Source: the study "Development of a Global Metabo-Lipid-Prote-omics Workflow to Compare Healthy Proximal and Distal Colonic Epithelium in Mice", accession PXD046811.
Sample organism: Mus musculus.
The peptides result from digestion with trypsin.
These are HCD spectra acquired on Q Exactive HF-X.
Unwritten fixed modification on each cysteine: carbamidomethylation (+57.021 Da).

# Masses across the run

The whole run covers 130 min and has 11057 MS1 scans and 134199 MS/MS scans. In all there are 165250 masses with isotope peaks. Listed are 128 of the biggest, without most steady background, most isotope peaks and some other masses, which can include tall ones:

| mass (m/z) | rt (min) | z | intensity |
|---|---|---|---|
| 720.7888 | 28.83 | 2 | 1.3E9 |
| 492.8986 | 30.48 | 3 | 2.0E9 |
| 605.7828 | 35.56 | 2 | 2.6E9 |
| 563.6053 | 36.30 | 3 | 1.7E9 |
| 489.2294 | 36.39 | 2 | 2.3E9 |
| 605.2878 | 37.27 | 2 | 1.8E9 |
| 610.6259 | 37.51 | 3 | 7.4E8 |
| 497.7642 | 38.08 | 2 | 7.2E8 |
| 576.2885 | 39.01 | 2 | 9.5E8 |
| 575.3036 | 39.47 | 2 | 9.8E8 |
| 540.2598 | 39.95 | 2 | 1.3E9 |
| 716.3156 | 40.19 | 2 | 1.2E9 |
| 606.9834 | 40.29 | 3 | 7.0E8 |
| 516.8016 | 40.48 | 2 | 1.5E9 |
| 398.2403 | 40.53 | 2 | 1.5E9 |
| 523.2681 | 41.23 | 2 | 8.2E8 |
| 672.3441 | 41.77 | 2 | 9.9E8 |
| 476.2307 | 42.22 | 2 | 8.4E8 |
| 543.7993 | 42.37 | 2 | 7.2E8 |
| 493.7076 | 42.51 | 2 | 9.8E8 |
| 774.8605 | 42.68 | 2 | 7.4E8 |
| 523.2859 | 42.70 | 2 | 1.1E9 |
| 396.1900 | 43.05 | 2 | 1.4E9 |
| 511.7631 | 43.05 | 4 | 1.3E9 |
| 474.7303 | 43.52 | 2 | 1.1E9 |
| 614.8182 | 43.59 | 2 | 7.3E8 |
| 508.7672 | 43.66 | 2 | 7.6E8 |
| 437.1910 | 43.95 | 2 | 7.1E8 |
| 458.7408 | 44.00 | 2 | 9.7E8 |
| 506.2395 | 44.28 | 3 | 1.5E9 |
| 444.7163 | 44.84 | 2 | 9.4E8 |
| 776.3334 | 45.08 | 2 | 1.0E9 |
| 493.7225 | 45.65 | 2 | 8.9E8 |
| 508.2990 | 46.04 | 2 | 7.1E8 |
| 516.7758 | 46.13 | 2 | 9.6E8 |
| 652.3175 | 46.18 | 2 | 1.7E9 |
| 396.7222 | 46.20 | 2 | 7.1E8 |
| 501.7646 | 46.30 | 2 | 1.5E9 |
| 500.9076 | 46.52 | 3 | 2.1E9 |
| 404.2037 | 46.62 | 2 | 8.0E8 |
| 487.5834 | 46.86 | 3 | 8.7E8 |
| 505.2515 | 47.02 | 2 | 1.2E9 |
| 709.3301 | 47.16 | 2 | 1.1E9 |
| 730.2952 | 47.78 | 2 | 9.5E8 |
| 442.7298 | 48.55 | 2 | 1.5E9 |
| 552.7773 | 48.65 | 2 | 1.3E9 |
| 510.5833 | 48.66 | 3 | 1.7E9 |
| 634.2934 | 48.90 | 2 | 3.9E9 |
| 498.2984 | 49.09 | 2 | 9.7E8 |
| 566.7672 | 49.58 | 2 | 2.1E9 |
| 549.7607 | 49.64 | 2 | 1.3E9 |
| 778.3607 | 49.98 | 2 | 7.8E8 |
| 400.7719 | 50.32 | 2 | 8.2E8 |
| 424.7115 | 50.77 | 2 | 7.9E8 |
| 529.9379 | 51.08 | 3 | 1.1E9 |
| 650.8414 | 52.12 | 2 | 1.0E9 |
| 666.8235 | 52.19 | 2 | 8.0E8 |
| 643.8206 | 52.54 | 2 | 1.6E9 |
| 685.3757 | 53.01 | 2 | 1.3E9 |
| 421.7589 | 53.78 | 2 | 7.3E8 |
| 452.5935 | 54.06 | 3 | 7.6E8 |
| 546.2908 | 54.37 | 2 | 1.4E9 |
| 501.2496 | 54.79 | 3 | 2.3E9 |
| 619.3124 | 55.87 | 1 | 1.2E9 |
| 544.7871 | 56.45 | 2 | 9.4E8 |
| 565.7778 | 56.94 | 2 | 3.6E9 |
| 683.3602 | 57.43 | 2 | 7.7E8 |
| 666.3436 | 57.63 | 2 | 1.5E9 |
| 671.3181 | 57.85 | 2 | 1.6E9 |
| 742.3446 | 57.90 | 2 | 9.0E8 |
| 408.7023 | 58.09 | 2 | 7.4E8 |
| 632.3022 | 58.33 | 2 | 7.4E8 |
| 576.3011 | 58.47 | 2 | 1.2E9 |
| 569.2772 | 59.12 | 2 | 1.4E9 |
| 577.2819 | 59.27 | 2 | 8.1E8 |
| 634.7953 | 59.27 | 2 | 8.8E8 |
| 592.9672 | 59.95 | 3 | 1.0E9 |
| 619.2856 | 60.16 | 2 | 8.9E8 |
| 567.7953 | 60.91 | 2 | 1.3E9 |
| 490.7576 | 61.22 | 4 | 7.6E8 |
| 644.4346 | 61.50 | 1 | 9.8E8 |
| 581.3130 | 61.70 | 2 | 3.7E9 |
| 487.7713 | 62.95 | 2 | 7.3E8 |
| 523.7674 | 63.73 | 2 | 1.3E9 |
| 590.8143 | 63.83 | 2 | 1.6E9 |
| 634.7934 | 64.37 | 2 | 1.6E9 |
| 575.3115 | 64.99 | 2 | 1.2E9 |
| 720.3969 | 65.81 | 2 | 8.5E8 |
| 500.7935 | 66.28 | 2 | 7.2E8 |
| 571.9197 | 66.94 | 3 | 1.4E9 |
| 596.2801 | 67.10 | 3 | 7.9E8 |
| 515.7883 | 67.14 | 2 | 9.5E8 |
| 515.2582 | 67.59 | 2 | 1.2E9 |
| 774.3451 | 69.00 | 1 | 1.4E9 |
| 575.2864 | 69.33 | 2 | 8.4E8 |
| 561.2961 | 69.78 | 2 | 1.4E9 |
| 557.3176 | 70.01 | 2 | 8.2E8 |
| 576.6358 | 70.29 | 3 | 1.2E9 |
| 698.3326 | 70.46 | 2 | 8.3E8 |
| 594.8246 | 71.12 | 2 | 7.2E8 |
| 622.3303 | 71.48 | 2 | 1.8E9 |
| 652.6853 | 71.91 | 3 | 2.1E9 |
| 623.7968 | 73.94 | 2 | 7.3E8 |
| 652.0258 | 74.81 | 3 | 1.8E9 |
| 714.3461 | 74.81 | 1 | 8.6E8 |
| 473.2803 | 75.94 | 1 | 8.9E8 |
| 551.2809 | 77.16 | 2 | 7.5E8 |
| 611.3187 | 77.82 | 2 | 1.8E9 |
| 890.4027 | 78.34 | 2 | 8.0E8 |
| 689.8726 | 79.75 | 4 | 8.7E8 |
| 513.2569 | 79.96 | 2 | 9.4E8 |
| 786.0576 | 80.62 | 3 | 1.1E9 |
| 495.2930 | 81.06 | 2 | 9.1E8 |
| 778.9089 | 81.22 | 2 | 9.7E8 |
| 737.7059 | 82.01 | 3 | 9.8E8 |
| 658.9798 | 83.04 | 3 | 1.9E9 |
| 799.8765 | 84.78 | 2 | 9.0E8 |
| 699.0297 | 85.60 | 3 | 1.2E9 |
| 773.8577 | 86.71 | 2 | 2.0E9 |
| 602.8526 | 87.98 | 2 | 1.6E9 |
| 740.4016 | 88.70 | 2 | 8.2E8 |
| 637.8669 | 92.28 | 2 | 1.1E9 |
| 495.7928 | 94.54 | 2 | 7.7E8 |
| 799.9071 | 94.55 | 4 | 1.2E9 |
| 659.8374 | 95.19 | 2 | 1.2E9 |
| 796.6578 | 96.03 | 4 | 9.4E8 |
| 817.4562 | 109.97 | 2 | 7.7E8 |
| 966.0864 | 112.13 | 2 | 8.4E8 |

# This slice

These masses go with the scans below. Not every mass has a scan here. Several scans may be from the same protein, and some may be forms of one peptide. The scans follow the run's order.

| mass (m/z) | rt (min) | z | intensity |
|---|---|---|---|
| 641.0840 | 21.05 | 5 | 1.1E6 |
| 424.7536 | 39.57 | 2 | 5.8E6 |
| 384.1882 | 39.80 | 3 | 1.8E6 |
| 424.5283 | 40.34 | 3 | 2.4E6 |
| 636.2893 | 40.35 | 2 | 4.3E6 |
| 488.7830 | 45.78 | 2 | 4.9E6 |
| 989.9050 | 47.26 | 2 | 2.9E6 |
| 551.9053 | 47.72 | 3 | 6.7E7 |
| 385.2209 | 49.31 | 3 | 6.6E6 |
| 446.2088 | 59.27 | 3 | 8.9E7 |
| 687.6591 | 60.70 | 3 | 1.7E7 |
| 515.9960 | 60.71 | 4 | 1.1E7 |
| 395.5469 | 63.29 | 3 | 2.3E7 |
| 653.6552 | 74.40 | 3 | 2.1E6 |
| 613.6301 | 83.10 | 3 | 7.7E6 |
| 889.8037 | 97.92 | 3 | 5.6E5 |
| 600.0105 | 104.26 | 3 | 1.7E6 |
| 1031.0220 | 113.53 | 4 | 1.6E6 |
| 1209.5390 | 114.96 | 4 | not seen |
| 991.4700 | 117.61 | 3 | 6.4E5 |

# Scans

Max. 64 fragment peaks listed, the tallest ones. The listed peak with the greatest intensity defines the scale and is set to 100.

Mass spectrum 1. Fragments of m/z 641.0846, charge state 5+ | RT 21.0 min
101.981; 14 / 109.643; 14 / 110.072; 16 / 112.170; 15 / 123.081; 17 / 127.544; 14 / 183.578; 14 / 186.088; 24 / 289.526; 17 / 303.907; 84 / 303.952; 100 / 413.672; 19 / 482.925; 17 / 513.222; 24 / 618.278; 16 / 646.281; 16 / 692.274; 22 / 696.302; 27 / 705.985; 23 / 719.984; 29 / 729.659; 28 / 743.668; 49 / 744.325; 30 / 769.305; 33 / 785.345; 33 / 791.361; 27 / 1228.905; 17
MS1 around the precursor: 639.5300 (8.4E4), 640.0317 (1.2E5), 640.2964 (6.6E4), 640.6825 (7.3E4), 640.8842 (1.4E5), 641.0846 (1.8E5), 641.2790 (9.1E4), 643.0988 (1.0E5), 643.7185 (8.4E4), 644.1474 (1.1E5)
Assignment: no reliable match

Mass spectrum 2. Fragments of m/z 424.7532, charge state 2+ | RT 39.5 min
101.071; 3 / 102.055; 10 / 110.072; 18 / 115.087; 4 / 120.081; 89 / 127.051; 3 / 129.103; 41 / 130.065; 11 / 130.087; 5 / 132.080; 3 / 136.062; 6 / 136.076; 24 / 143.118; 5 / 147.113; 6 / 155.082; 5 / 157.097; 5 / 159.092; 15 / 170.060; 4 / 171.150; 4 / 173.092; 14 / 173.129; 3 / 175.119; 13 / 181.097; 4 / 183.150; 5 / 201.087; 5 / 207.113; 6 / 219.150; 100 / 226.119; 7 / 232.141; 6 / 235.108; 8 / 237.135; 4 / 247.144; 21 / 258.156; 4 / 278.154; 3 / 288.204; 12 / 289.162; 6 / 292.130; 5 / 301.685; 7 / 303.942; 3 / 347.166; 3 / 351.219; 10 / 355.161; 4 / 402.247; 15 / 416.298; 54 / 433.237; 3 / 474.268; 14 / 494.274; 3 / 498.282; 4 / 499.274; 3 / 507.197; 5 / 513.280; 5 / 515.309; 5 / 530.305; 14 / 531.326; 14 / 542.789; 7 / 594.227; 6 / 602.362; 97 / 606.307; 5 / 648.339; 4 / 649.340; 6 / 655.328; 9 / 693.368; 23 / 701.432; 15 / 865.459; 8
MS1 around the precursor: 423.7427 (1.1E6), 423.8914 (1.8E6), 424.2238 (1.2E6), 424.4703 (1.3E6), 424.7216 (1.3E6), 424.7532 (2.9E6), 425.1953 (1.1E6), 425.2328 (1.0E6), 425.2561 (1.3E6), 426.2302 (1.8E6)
Assignment: FVADLRK
Conf.: 0.99
Close rivals: none found
Interpreted peaks:
a2 219.150
y5 602.362
immonium F 120.081
y3 416.298
y1-H2O 129.103
b2 247.144
y6 701.432
y4 531.326
y6^2 351.219
y5^2 301.685
y1 147.113
y1-NH3 130.087

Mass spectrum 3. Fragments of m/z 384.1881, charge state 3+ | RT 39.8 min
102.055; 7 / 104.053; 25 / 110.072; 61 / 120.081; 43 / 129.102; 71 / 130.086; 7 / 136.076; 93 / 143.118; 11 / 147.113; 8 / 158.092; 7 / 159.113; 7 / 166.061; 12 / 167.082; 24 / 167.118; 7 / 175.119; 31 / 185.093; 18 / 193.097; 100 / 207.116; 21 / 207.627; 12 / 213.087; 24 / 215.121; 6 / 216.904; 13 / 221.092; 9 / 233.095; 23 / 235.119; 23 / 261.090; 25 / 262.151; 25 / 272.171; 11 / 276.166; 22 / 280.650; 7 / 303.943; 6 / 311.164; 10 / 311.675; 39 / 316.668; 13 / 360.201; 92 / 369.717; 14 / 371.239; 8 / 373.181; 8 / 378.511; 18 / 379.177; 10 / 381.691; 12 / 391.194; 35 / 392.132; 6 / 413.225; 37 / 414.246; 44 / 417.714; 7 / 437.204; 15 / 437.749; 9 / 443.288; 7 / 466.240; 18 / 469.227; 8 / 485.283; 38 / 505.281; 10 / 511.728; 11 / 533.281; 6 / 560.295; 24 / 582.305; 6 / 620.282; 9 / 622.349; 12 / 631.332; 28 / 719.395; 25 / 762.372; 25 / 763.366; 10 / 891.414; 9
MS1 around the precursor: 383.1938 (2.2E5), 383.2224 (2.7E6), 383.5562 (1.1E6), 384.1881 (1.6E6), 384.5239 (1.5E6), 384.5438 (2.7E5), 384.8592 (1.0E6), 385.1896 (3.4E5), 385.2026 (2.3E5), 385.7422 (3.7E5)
Assignment: KMEMAFHTR
Conf.: 0.99
Close rivals: none found
Interpreted peaks:
immonium H 110.072
immonium F 120.081
y3 413.225
y1 175.119
y5 631.332
y6 762.372
immonium M 104.053
y4 560.295
y2 276.166
y3^2 207.116
precursor-NH3^3 378.511
y7-H2O^2 437.204
y6^2 381.691
y8^2 511.728
y7 891.414
y6-NH3^2 373.181
immonium E 102.055
y4^2 280.650
y1-NH3 158.092
int. MEM 392.132

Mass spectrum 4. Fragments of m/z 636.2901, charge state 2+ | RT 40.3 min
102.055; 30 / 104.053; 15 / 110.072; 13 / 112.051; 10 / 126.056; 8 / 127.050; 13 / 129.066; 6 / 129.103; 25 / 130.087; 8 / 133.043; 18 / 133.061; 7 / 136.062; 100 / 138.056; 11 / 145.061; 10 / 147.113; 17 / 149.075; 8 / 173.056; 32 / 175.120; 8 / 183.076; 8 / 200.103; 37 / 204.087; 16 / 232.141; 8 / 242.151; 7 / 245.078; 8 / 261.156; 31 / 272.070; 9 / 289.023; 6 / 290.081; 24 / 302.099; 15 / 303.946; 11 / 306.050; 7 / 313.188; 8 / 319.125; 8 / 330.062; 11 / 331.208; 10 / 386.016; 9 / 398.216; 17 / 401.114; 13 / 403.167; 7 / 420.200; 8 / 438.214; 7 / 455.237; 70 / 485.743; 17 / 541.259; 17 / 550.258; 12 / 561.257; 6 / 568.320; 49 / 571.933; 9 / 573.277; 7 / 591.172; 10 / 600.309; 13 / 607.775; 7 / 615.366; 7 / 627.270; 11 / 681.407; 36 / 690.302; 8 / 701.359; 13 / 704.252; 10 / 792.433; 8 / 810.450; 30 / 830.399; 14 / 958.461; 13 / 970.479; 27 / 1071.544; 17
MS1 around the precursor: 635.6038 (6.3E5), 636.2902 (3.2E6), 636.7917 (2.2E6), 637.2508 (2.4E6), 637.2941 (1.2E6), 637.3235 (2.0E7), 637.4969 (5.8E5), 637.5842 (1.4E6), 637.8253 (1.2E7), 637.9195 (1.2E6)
Assignment: GDECELLGHNK
Conf.: 0.99
Close rivals: none found
Interpreted peaks:
y4 455.237
y5 568.320
y6 681.407
b2 173.056
y2 261.156
immonium E 102.055
y7 810.450
y8 970.479
y1-H2O 129.103
int. EC 290.081
immonium C(cam) 133.043
y3 398.216
y8^2 485.743
y9-H2O^2 541.259
y1 147.113
b3 302.099
immonium H 110.072
b5 591.172
b6 704.252
a2 145.061
int. EC-H2O 272.070
y7-H2O 792.433
int. DE 245.078
y1-NH3 130.087
int. CEL 403.167
y4-NH3 438.214
y10^2 607.775

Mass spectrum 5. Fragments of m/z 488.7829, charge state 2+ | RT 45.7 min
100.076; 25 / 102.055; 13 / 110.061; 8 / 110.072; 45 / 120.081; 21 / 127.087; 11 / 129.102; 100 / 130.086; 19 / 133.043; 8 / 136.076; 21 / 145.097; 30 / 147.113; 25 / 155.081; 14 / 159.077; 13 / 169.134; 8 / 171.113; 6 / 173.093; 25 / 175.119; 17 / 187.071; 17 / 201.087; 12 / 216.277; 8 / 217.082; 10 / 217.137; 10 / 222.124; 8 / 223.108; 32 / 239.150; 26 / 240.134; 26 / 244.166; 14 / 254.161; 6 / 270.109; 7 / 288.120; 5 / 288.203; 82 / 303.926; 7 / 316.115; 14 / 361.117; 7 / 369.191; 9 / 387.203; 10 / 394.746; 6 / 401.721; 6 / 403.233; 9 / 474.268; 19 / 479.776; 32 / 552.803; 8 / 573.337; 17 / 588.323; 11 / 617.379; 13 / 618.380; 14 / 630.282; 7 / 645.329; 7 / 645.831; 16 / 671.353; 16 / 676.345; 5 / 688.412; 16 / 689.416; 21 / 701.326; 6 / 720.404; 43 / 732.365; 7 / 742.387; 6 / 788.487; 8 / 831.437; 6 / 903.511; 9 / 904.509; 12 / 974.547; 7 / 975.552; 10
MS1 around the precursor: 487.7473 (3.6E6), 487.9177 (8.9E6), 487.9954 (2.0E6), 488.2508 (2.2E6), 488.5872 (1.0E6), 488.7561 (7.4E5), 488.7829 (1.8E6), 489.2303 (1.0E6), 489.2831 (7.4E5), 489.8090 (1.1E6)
Assignment: QKFVADLR
Conf.: 0.99
Close rivals: none found
Interpreted peaks:
y2 288.203
y6 720.404
precursor-H2O^2 479.776
b2-H2O 239.150
b2-NH3 240.134
immonium F 120.081
y4 474.268
y5 573.337
y1 175.119
b6-H2O 671.353
b3-NH3 387.203
y3 403.233

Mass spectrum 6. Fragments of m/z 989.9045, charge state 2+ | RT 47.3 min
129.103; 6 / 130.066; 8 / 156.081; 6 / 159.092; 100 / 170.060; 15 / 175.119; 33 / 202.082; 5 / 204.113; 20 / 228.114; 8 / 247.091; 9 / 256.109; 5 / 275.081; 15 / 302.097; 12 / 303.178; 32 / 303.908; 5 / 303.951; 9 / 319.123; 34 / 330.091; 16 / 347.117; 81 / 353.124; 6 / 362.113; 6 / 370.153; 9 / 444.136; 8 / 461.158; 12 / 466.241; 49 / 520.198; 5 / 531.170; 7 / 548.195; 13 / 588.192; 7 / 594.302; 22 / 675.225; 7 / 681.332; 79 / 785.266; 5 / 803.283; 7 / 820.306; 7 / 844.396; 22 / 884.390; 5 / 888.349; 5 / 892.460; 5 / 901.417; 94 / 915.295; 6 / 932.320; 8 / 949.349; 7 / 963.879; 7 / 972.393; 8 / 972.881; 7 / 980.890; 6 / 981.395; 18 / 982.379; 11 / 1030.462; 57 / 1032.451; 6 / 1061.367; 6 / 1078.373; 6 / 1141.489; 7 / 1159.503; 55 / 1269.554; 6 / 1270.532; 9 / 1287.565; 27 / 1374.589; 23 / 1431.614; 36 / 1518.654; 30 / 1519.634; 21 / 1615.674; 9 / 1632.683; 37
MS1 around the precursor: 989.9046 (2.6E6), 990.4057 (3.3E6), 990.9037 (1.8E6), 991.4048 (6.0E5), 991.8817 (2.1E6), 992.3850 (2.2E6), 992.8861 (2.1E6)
Assignment: WCNSGSQEEGYSQYQR
Conf.: 0.99
Close rivals: none found
Interpreted peaks:
immonium W 159.092
y7 901.417
b2 347.117
y5 681.332
y8 1030.462
y9 1159.503
y3 466.241
y14 1632.683
y12 1431.614
a2 319.123
y1 175.119
y2 303.178
y13 1518.654
y10 1287.565
y11 1374.589
y6 844.396
y4 594.302
precursor-NH3^2 981.395
int. CN 275.081
b4 548.195
b3 461.158
y10-NH3 1270.532
y14-NH3 1615.674
b3-NH3 444.136
b8-NH3 932.320
b4-NH3 531.170
b6-NH3 675.225
y9-H2O 1141.489
b8 949.349
b7 820.306
b5-NH3 588.192
b7-NH3 803.283
precursor-H2O^2 980.890
int. CNS 362.113
b9-NH3 1061.367
y10-H2O 1269.554
y7-NH3 884.390
int. NS 202.082
a4 520.198
y15-NH3^2 888.349

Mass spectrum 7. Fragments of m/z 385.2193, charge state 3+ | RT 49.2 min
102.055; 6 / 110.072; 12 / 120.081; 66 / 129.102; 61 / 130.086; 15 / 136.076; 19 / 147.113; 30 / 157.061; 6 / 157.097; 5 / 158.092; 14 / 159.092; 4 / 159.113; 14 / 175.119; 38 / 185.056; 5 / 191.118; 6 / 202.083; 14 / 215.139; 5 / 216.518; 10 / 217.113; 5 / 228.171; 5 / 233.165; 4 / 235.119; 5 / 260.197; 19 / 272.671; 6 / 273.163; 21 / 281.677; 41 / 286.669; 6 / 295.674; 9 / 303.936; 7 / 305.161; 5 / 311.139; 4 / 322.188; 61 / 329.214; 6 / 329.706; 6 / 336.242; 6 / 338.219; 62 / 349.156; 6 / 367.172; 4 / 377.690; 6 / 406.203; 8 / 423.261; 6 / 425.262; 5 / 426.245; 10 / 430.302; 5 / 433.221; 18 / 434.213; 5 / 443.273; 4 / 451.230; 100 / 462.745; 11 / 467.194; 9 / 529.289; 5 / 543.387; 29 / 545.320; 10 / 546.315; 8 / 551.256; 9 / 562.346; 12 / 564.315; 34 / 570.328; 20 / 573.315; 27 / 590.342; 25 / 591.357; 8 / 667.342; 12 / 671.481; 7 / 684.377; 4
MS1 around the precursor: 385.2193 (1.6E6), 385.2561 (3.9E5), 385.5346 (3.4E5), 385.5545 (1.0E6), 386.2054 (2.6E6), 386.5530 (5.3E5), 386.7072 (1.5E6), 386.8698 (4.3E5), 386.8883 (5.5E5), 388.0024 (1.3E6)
Assignment: KRGTFIEFR
Conf.: 0.90
Close rivals: none found
Interpreted peaks:
y3 451.230
immonium F 120.081
y2 322.188
y1 175.119
y4 564.315
b5-NH3 573.315
b5 590.342
y3-H2O 433.221
y1-NH3 158.092
a5 562.346
b4-NH3 426.245
b5^2 295.674
immonium E 102.055
b5-H2O^2 286.669
y2-NH3 305.161
b4-H2O 425.262
y3-H2O^2 217.113
b4 443.273

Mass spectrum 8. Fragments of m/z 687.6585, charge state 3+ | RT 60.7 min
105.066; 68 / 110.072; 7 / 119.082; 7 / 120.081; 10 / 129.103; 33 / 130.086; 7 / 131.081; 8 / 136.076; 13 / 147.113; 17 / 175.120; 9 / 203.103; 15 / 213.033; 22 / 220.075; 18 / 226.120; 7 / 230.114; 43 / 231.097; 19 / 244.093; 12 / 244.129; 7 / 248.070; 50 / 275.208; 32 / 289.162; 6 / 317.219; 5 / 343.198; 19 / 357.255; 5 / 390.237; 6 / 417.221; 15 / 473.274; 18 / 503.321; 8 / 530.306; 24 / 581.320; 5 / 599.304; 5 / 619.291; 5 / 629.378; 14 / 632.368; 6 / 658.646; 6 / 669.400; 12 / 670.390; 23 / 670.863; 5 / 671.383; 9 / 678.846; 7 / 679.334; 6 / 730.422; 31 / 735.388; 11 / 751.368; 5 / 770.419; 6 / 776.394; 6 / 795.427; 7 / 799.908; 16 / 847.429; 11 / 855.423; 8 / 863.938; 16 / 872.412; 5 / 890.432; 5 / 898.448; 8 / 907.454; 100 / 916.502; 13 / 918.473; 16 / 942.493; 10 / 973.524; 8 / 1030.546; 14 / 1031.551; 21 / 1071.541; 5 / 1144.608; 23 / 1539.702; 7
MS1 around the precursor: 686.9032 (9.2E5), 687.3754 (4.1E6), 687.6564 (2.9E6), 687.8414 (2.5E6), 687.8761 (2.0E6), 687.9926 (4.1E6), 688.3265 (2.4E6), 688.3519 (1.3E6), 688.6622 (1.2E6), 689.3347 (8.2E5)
Assignment: SCSQEERIEFYELDKK
Conf.: 0.99
Close rivals: none found
Interpreted peaks:
y14^2 907.454
b2 248.070
y1-H2O 129.103
y2 275.208
a2 220.075
y1 147.113
y12^2 799.908
y13^2 863.938
immonium Y 136.076
y11^2 735.388
immonium F 120.081
y7 942.493
y14-H2O^2 898.448
y4 503.321
y13-NH3^2 855.423
y6 795.427
y1-NH3 130.086
y15^3 658.646
y5 632.368
y3 390.237
y10^2 670.863
y8 1071.541
Looks chimeric with: TENGGWTVIQNR, 2+, precursor 687.84. Ions: y1 175.120, b2 231.097, y2 289.162, y3 417.221, y4 530.306, y5 629.378, y6 730.422, y7 916.502, y8 973.524, y9 1030.546

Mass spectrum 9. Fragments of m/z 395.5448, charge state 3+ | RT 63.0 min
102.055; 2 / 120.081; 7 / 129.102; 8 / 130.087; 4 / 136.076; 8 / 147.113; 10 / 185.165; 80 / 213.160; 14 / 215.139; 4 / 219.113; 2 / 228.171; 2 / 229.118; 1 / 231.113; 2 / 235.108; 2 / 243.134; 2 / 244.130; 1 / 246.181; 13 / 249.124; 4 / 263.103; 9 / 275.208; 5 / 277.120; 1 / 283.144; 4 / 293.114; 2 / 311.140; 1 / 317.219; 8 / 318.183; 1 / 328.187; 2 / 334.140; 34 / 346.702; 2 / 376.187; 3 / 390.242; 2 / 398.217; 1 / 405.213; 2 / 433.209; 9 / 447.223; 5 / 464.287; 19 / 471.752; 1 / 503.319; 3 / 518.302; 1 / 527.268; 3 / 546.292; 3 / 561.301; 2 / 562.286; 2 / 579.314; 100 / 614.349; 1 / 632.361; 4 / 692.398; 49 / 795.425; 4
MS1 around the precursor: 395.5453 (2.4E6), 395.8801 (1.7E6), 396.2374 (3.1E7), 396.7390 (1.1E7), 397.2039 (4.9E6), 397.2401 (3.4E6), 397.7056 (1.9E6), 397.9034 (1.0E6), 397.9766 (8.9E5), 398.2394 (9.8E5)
Compared with scan 8, this peptide measures about 876.34 Da lighter. The peaks in common include scan 8's y1, y2, y4, y5 and y6.
Assignment: IEFYELDKK
Conf.: 0.90
Close rivals: none found
Interpreted peaks:
y1 147.113
immonium Y 136.076
y1-H2O 129.102
immonium F 120.081
y2 275.208
y5 632.361
a2 215.139
y1-NH3 130.087
y6 795.425
y8-H2O^2 527.268
y4 503.319
b2 243.134
immonium E 102.055
y5-H2O 614.349
y7^2 471.752
y6^2 398.217
Looks chimeric with: VIDFAVK, 2+, precursor 396.24. Ions: b2 213.160, y2 246.181, y3 317.219, b3 328.187, y4 464.287, b5 546.292, y5 579.314, y6 692.398

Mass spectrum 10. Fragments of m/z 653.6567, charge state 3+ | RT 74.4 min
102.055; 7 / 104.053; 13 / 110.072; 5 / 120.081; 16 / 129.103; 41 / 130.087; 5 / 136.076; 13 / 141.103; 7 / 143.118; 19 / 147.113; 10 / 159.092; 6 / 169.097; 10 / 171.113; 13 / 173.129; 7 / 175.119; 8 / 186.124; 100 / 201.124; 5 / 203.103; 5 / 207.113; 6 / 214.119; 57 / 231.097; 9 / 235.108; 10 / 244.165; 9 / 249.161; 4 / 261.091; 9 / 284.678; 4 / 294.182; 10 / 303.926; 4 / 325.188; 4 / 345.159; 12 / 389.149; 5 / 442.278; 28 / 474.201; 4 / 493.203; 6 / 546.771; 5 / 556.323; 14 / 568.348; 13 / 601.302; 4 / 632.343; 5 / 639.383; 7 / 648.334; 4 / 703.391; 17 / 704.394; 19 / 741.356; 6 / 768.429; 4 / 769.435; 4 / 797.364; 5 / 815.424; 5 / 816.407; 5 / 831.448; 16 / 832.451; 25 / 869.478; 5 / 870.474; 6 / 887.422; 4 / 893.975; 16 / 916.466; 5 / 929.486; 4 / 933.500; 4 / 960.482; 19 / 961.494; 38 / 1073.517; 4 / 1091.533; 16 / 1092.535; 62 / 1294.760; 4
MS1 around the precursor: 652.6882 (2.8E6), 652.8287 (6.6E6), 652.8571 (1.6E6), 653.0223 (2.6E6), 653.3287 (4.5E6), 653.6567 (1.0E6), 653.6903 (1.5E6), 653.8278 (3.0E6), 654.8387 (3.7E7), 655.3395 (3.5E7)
Assignment: GKEVEDGDKFIFNADFK
Conf.: 0.90
Close rivals: none found
Interpreted peaks:
b2 186.124
y1-H2O 129.103
immonium F 120.081
y2 294.182
y1 147.113
b2-NH3 169.097
immonium E 102.055
y6 741.356
y1-NH3 130.087
y15^2 887.422
Looks chimeric with: VAPEEHPTLLTEAPLNPK, 3+, precursor 652.69. Ions: b2 171.113, y2 244.165, y5 568.348, y6 639.383, y7 768.429, y8 869.478

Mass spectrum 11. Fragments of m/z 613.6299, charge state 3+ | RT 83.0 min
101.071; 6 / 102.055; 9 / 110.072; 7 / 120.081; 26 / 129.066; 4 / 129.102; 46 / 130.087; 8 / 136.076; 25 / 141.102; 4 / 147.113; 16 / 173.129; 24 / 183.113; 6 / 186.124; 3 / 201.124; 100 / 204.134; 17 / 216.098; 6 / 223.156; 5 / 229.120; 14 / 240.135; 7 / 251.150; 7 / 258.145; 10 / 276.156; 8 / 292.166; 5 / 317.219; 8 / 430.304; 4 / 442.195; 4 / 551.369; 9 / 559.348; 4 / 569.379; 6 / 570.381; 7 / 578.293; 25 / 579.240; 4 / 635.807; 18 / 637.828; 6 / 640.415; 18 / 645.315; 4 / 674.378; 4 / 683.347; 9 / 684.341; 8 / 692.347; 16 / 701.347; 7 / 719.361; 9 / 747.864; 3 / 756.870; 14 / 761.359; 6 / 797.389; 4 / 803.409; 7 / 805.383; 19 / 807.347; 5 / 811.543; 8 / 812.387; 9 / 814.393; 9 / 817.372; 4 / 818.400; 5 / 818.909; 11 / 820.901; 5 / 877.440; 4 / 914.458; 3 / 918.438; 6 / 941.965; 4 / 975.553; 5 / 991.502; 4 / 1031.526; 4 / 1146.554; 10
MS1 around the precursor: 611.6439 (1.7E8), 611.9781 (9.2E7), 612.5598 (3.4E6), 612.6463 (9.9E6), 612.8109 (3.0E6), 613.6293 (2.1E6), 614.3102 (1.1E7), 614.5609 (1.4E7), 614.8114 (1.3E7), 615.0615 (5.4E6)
Assignment: no peptide assigned

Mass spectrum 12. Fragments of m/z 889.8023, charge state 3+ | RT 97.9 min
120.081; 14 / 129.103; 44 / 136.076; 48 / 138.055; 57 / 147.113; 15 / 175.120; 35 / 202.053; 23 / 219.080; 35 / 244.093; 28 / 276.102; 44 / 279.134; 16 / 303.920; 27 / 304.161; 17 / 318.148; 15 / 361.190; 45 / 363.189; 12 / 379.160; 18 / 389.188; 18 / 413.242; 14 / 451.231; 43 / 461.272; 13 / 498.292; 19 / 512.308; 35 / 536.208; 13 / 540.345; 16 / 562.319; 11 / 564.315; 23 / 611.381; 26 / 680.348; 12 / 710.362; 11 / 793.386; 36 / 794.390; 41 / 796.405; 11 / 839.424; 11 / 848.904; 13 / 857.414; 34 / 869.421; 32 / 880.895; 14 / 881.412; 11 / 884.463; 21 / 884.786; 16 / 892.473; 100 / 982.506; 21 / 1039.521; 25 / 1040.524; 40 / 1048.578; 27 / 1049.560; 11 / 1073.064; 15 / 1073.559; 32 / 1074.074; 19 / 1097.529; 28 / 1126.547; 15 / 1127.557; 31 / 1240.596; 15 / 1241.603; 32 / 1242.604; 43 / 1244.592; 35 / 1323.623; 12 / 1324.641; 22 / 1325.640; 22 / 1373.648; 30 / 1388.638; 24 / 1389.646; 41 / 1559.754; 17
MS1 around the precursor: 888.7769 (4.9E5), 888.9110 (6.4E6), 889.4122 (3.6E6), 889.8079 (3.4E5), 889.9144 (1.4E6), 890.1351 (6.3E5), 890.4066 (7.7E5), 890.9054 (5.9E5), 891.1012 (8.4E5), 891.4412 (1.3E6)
Assignment: KVVDNTTAKEFADSLGVPFLETSAK
Conf.: 0.60
Close rivals: none found
Interpreted peaks:
y8 892.473
y1-H2O 129.103
y10 1048.578
y1 147.113
immonium F 120.081
b13^2 710.362
Looks chimeric with: DAGYEFDICFTSVQK, 2+, precursor 890.40. Ions: b3 244.093, y4 461.272, y5 562.319, y7 869.421, y8 982.506, y9 1097.529, y10 1244.592, y11 1373.648

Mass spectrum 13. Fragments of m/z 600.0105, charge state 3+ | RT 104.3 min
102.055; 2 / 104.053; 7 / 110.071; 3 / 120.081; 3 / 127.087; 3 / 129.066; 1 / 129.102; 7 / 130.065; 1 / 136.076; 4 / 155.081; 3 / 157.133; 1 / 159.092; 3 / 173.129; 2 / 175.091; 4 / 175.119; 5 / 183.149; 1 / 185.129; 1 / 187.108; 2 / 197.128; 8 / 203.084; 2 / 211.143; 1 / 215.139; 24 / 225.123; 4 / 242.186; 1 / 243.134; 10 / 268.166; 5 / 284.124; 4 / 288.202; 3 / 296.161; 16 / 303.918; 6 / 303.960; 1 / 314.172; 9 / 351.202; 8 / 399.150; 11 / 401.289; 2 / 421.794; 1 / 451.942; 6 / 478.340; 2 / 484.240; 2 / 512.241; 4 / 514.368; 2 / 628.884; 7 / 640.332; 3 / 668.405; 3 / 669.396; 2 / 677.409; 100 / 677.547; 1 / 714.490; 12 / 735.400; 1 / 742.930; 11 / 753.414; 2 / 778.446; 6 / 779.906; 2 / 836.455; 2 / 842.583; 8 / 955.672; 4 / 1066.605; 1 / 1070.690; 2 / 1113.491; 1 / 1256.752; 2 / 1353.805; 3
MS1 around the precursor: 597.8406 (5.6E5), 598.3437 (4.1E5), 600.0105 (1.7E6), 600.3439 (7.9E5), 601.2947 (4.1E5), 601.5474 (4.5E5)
Assignment: ELAMPGEDLKLSLILR
Conf.: 0.99
Close rivals: none found
Interpreted peaks:
y12^2 677.409
a2 215.139
b3-H2O 296.161
y6 714.490
int. PGED 399.150
y13^2 742.930
b2 243.134
b3 314.172
y7 842.583
immonium M 104.053
y11^2 628.884
y14^2 778.446
y1 175.119
int. PGE 284.124
y8 955.672
b2-H2O 225.123
int. AM-CO 175.091
int. PGEDLK 640.332
int. PG 155.081
int. PG-CO 127.087
y12-H2O^2 668.405
y2 288.202
y12 1353.805
y8^2 478.340
y9 1070.690
int. AM 203.084
y4 514.368
y11 1256.752
a1 102.055
y3 401.289
y7^2 421.794
int. LA-CO 157.133
int. LA 185.129
int. LK 242.186

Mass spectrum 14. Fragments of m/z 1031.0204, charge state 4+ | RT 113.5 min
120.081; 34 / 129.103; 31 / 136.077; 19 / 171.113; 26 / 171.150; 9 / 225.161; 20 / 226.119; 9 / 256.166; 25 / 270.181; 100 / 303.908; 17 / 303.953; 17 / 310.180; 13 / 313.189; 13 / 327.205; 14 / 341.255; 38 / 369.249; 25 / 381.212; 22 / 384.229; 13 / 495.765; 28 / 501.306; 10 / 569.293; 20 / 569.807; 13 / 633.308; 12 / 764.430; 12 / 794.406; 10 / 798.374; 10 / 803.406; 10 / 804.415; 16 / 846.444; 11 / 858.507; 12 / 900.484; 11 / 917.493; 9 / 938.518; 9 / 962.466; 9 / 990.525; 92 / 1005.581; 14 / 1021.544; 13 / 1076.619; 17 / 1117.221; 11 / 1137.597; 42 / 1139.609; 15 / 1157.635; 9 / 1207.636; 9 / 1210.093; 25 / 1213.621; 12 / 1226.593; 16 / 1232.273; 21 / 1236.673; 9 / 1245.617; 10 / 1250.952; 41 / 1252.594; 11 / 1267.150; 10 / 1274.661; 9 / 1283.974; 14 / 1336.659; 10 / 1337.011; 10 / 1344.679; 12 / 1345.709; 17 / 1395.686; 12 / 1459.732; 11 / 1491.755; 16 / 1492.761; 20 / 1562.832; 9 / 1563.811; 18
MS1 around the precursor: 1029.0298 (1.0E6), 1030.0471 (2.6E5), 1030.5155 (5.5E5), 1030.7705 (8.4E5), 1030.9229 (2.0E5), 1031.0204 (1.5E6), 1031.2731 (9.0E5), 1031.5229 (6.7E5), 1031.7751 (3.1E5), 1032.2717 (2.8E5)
Assignment: IGVVGGSDFEKLQEQLGNDVVEKYDYVFPENGLVAYK isolated at M+2
Conf.: 0.80
Close rivals: IGVVGGSDFEKLQEQLGN[Deamidated]DVVEKYDYVFPENGLVAYK isolated at M+1 (0.10)
Interpreted peaks for the first candidate:
b3 270.181
y9 990.525
y10 1137.597
y33^3 1250.952
a4 341.255
immonium F 120.081
y1-H2O 129.103
y9^2 495.765
b2 171.113
int. GVV 256.166
b4 369.249
y21^2 1210.093
y3 381.212
y10^2 569.293
immonium Y 136.077
b27^2 1491.755
y34^3 1283.974
y2 310.180
int. GVVG 313.189
y7 764.430
b14 1459.732
b15^2 794.406
y11 1236.673

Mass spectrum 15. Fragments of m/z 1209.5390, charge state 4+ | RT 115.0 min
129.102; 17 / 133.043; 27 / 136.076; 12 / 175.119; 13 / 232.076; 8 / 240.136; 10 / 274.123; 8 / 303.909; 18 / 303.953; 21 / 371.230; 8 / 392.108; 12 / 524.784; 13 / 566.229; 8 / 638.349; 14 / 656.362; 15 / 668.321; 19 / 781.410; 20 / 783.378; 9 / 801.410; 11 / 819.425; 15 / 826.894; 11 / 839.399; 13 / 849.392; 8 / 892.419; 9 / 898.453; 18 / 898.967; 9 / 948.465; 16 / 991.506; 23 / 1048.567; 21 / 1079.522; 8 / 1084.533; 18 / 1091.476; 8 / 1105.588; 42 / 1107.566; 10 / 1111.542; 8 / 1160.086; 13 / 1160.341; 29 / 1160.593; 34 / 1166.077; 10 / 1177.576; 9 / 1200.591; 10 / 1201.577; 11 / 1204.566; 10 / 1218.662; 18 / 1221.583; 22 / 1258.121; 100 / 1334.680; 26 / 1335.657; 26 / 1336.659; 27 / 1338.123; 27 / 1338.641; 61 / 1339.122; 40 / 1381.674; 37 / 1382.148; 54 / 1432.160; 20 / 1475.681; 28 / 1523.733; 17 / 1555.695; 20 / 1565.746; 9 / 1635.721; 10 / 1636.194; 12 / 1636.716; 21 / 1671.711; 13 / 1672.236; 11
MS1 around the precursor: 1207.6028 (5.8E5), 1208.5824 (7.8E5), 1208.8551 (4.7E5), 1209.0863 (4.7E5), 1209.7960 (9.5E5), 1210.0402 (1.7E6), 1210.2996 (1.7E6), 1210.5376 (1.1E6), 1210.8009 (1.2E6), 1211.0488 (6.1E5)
Assignment: EKLDGLYECILCACCSTSCPSYWWNGDKYLGPAVLMQAYR
Conf.: 0.90
Close rivals: none found
Interpreted peaks:
y21^2 1258.121
y10 1105.588
y23^2 1381.674
y25^2 1475.681
y22^2 1338.123
immonium C(cam) 133.043
b11 1334.680
y17^2 991.506
b10 1221.583
y9 1048.567
y24^2 1432.160
y6 781.410
y26^2 1555.695
y5 668.321
y11 1218.662
y18^2 1084.533
y16^2 898.453
b8 948.465
b6 656.362
b7 819.425
b6-H2O 638.349
y1 175.119
y9^2 524.784
immonium Y 136.076
int. CAC 392.108
b7-H2O 801.410
b2-H2O 240.136
y19^2 1166.077
b10-NH3 1204.566
y27^2 1635.721
y20-H2O^2 1200.591
y22^3 892.419
b13^2 783.378
b13 1565.746
int. CA 232.076
int. CI 274.123
b3 371.230
b9-NH3 1091.476
int. LYEC 566.229

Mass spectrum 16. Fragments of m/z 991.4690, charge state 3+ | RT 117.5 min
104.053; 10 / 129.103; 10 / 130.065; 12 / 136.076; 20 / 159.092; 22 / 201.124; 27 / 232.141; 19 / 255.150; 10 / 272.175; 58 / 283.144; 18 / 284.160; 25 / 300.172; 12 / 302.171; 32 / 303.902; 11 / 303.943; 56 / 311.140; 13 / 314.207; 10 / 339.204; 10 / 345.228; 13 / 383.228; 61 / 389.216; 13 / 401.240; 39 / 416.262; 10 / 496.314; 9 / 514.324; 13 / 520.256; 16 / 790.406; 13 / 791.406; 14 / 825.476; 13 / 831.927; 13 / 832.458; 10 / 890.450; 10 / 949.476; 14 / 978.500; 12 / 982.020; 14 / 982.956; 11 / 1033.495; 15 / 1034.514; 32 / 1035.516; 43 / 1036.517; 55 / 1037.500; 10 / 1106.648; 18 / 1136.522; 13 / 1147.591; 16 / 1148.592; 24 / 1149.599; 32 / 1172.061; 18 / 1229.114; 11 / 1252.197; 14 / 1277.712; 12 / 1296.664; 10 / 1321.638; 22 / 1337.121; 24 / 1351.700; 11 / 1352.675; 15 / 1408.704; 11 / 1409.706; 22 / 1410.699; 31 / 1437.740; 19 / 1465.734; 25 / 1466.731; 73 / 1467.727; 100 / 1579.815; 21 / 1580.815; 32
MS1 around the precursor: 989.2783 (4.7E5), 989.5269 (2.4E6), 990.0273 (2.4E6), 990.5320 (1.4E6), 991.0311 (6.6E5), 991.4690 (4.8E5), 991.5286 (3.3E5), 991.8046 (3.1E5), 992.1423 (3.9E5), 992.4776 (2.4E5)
Assignment: WIGCLATDSDWMVCGGGPALTLWHLR
Conf.: 0.90
Close rivals: none found
Interpreted peaks:
a2 272.175
y24^2 1337.121
immonium W 159.092
y13 1437.740
y21^2 1172.061
y9 1106.648
y6 825.476
y20^2 1136.522
y12 1277.712
b2 300.172
immonium M 104.053

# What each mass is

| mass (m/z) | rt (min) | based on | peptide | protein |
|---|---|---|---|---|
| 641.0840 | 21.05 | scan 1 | unlabelled | - |
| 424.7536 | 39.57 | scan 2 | FVADLRK | Pmm2 |
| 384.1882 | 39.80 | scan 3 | KMEMAFHTR | Nln |
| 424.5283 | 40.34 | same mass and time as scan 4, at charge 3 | GDECELLGHNK | Tufm |
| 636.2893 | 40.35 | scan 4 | GDECELLGHNK | Tufm |
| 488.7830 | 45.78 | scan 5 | QKFVADLR | Pmm2 |
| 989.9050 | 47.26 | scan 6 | WCNSGSQEEGYSQYQR | Thoc7 |
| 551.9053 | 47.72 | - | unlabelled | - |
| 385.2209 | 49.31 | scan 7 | KRGTFIEFR | Pmm2 (or a close relative) |
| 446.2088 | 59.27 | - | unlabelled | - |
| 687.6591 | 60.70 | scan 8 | SCSQEERIEFYELDKK | Pmm2 |
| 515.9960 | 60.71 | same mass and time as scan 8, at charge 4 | SCSQEERIEFYELDKK | Pmm2 |
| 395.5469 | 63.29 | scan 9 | IEFYELDKK | Pmm2 |
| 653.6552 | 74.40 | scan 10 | GKEVEDGDKFIFNADFK | Cul4a |
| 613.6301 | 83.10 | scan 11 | unlabelled | - |
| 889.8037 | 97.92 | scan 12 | KVVDNTTAKEFADSLGVPFLETSAK (uncertain) | Rab1b, if the peptide is right |
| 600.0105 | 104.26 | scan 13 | ELAMPGEDLKLSLILR | Tufm |
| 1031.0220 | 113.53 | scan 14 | IGVVGGSDFEKLQEQLGNDVVEKYDYVFPENGLVAYK isolated at M+2 (uncertain) | Pmm2 |
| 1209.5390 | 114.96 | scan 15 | EKLDGLYECILCACCSTSCPSYWWNGDKYLGPAVLMQAYR | Sdhb |
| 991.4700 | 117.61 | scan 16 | WIGCLATDSDWMVCGGGPALTLWHLR | Thoc6 |

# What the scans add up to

- Scans 2, 5, 7, 8, 9 and 14: 6 peptides of Phosphomannomutase 2 (Pmm2, Q9Z2M7). These scans cover residues 37-73, 111-119, 131-146 and 151-159 of its 242 residues. 1 of the peptides could also come from a close relative.
- Scans 4 and 13: 2 peptides of Elongation factor Tu, mitochondrial (Tufm, Q8BFR5). These scans cover residues 287-297 and 396-411 of its 452 residues.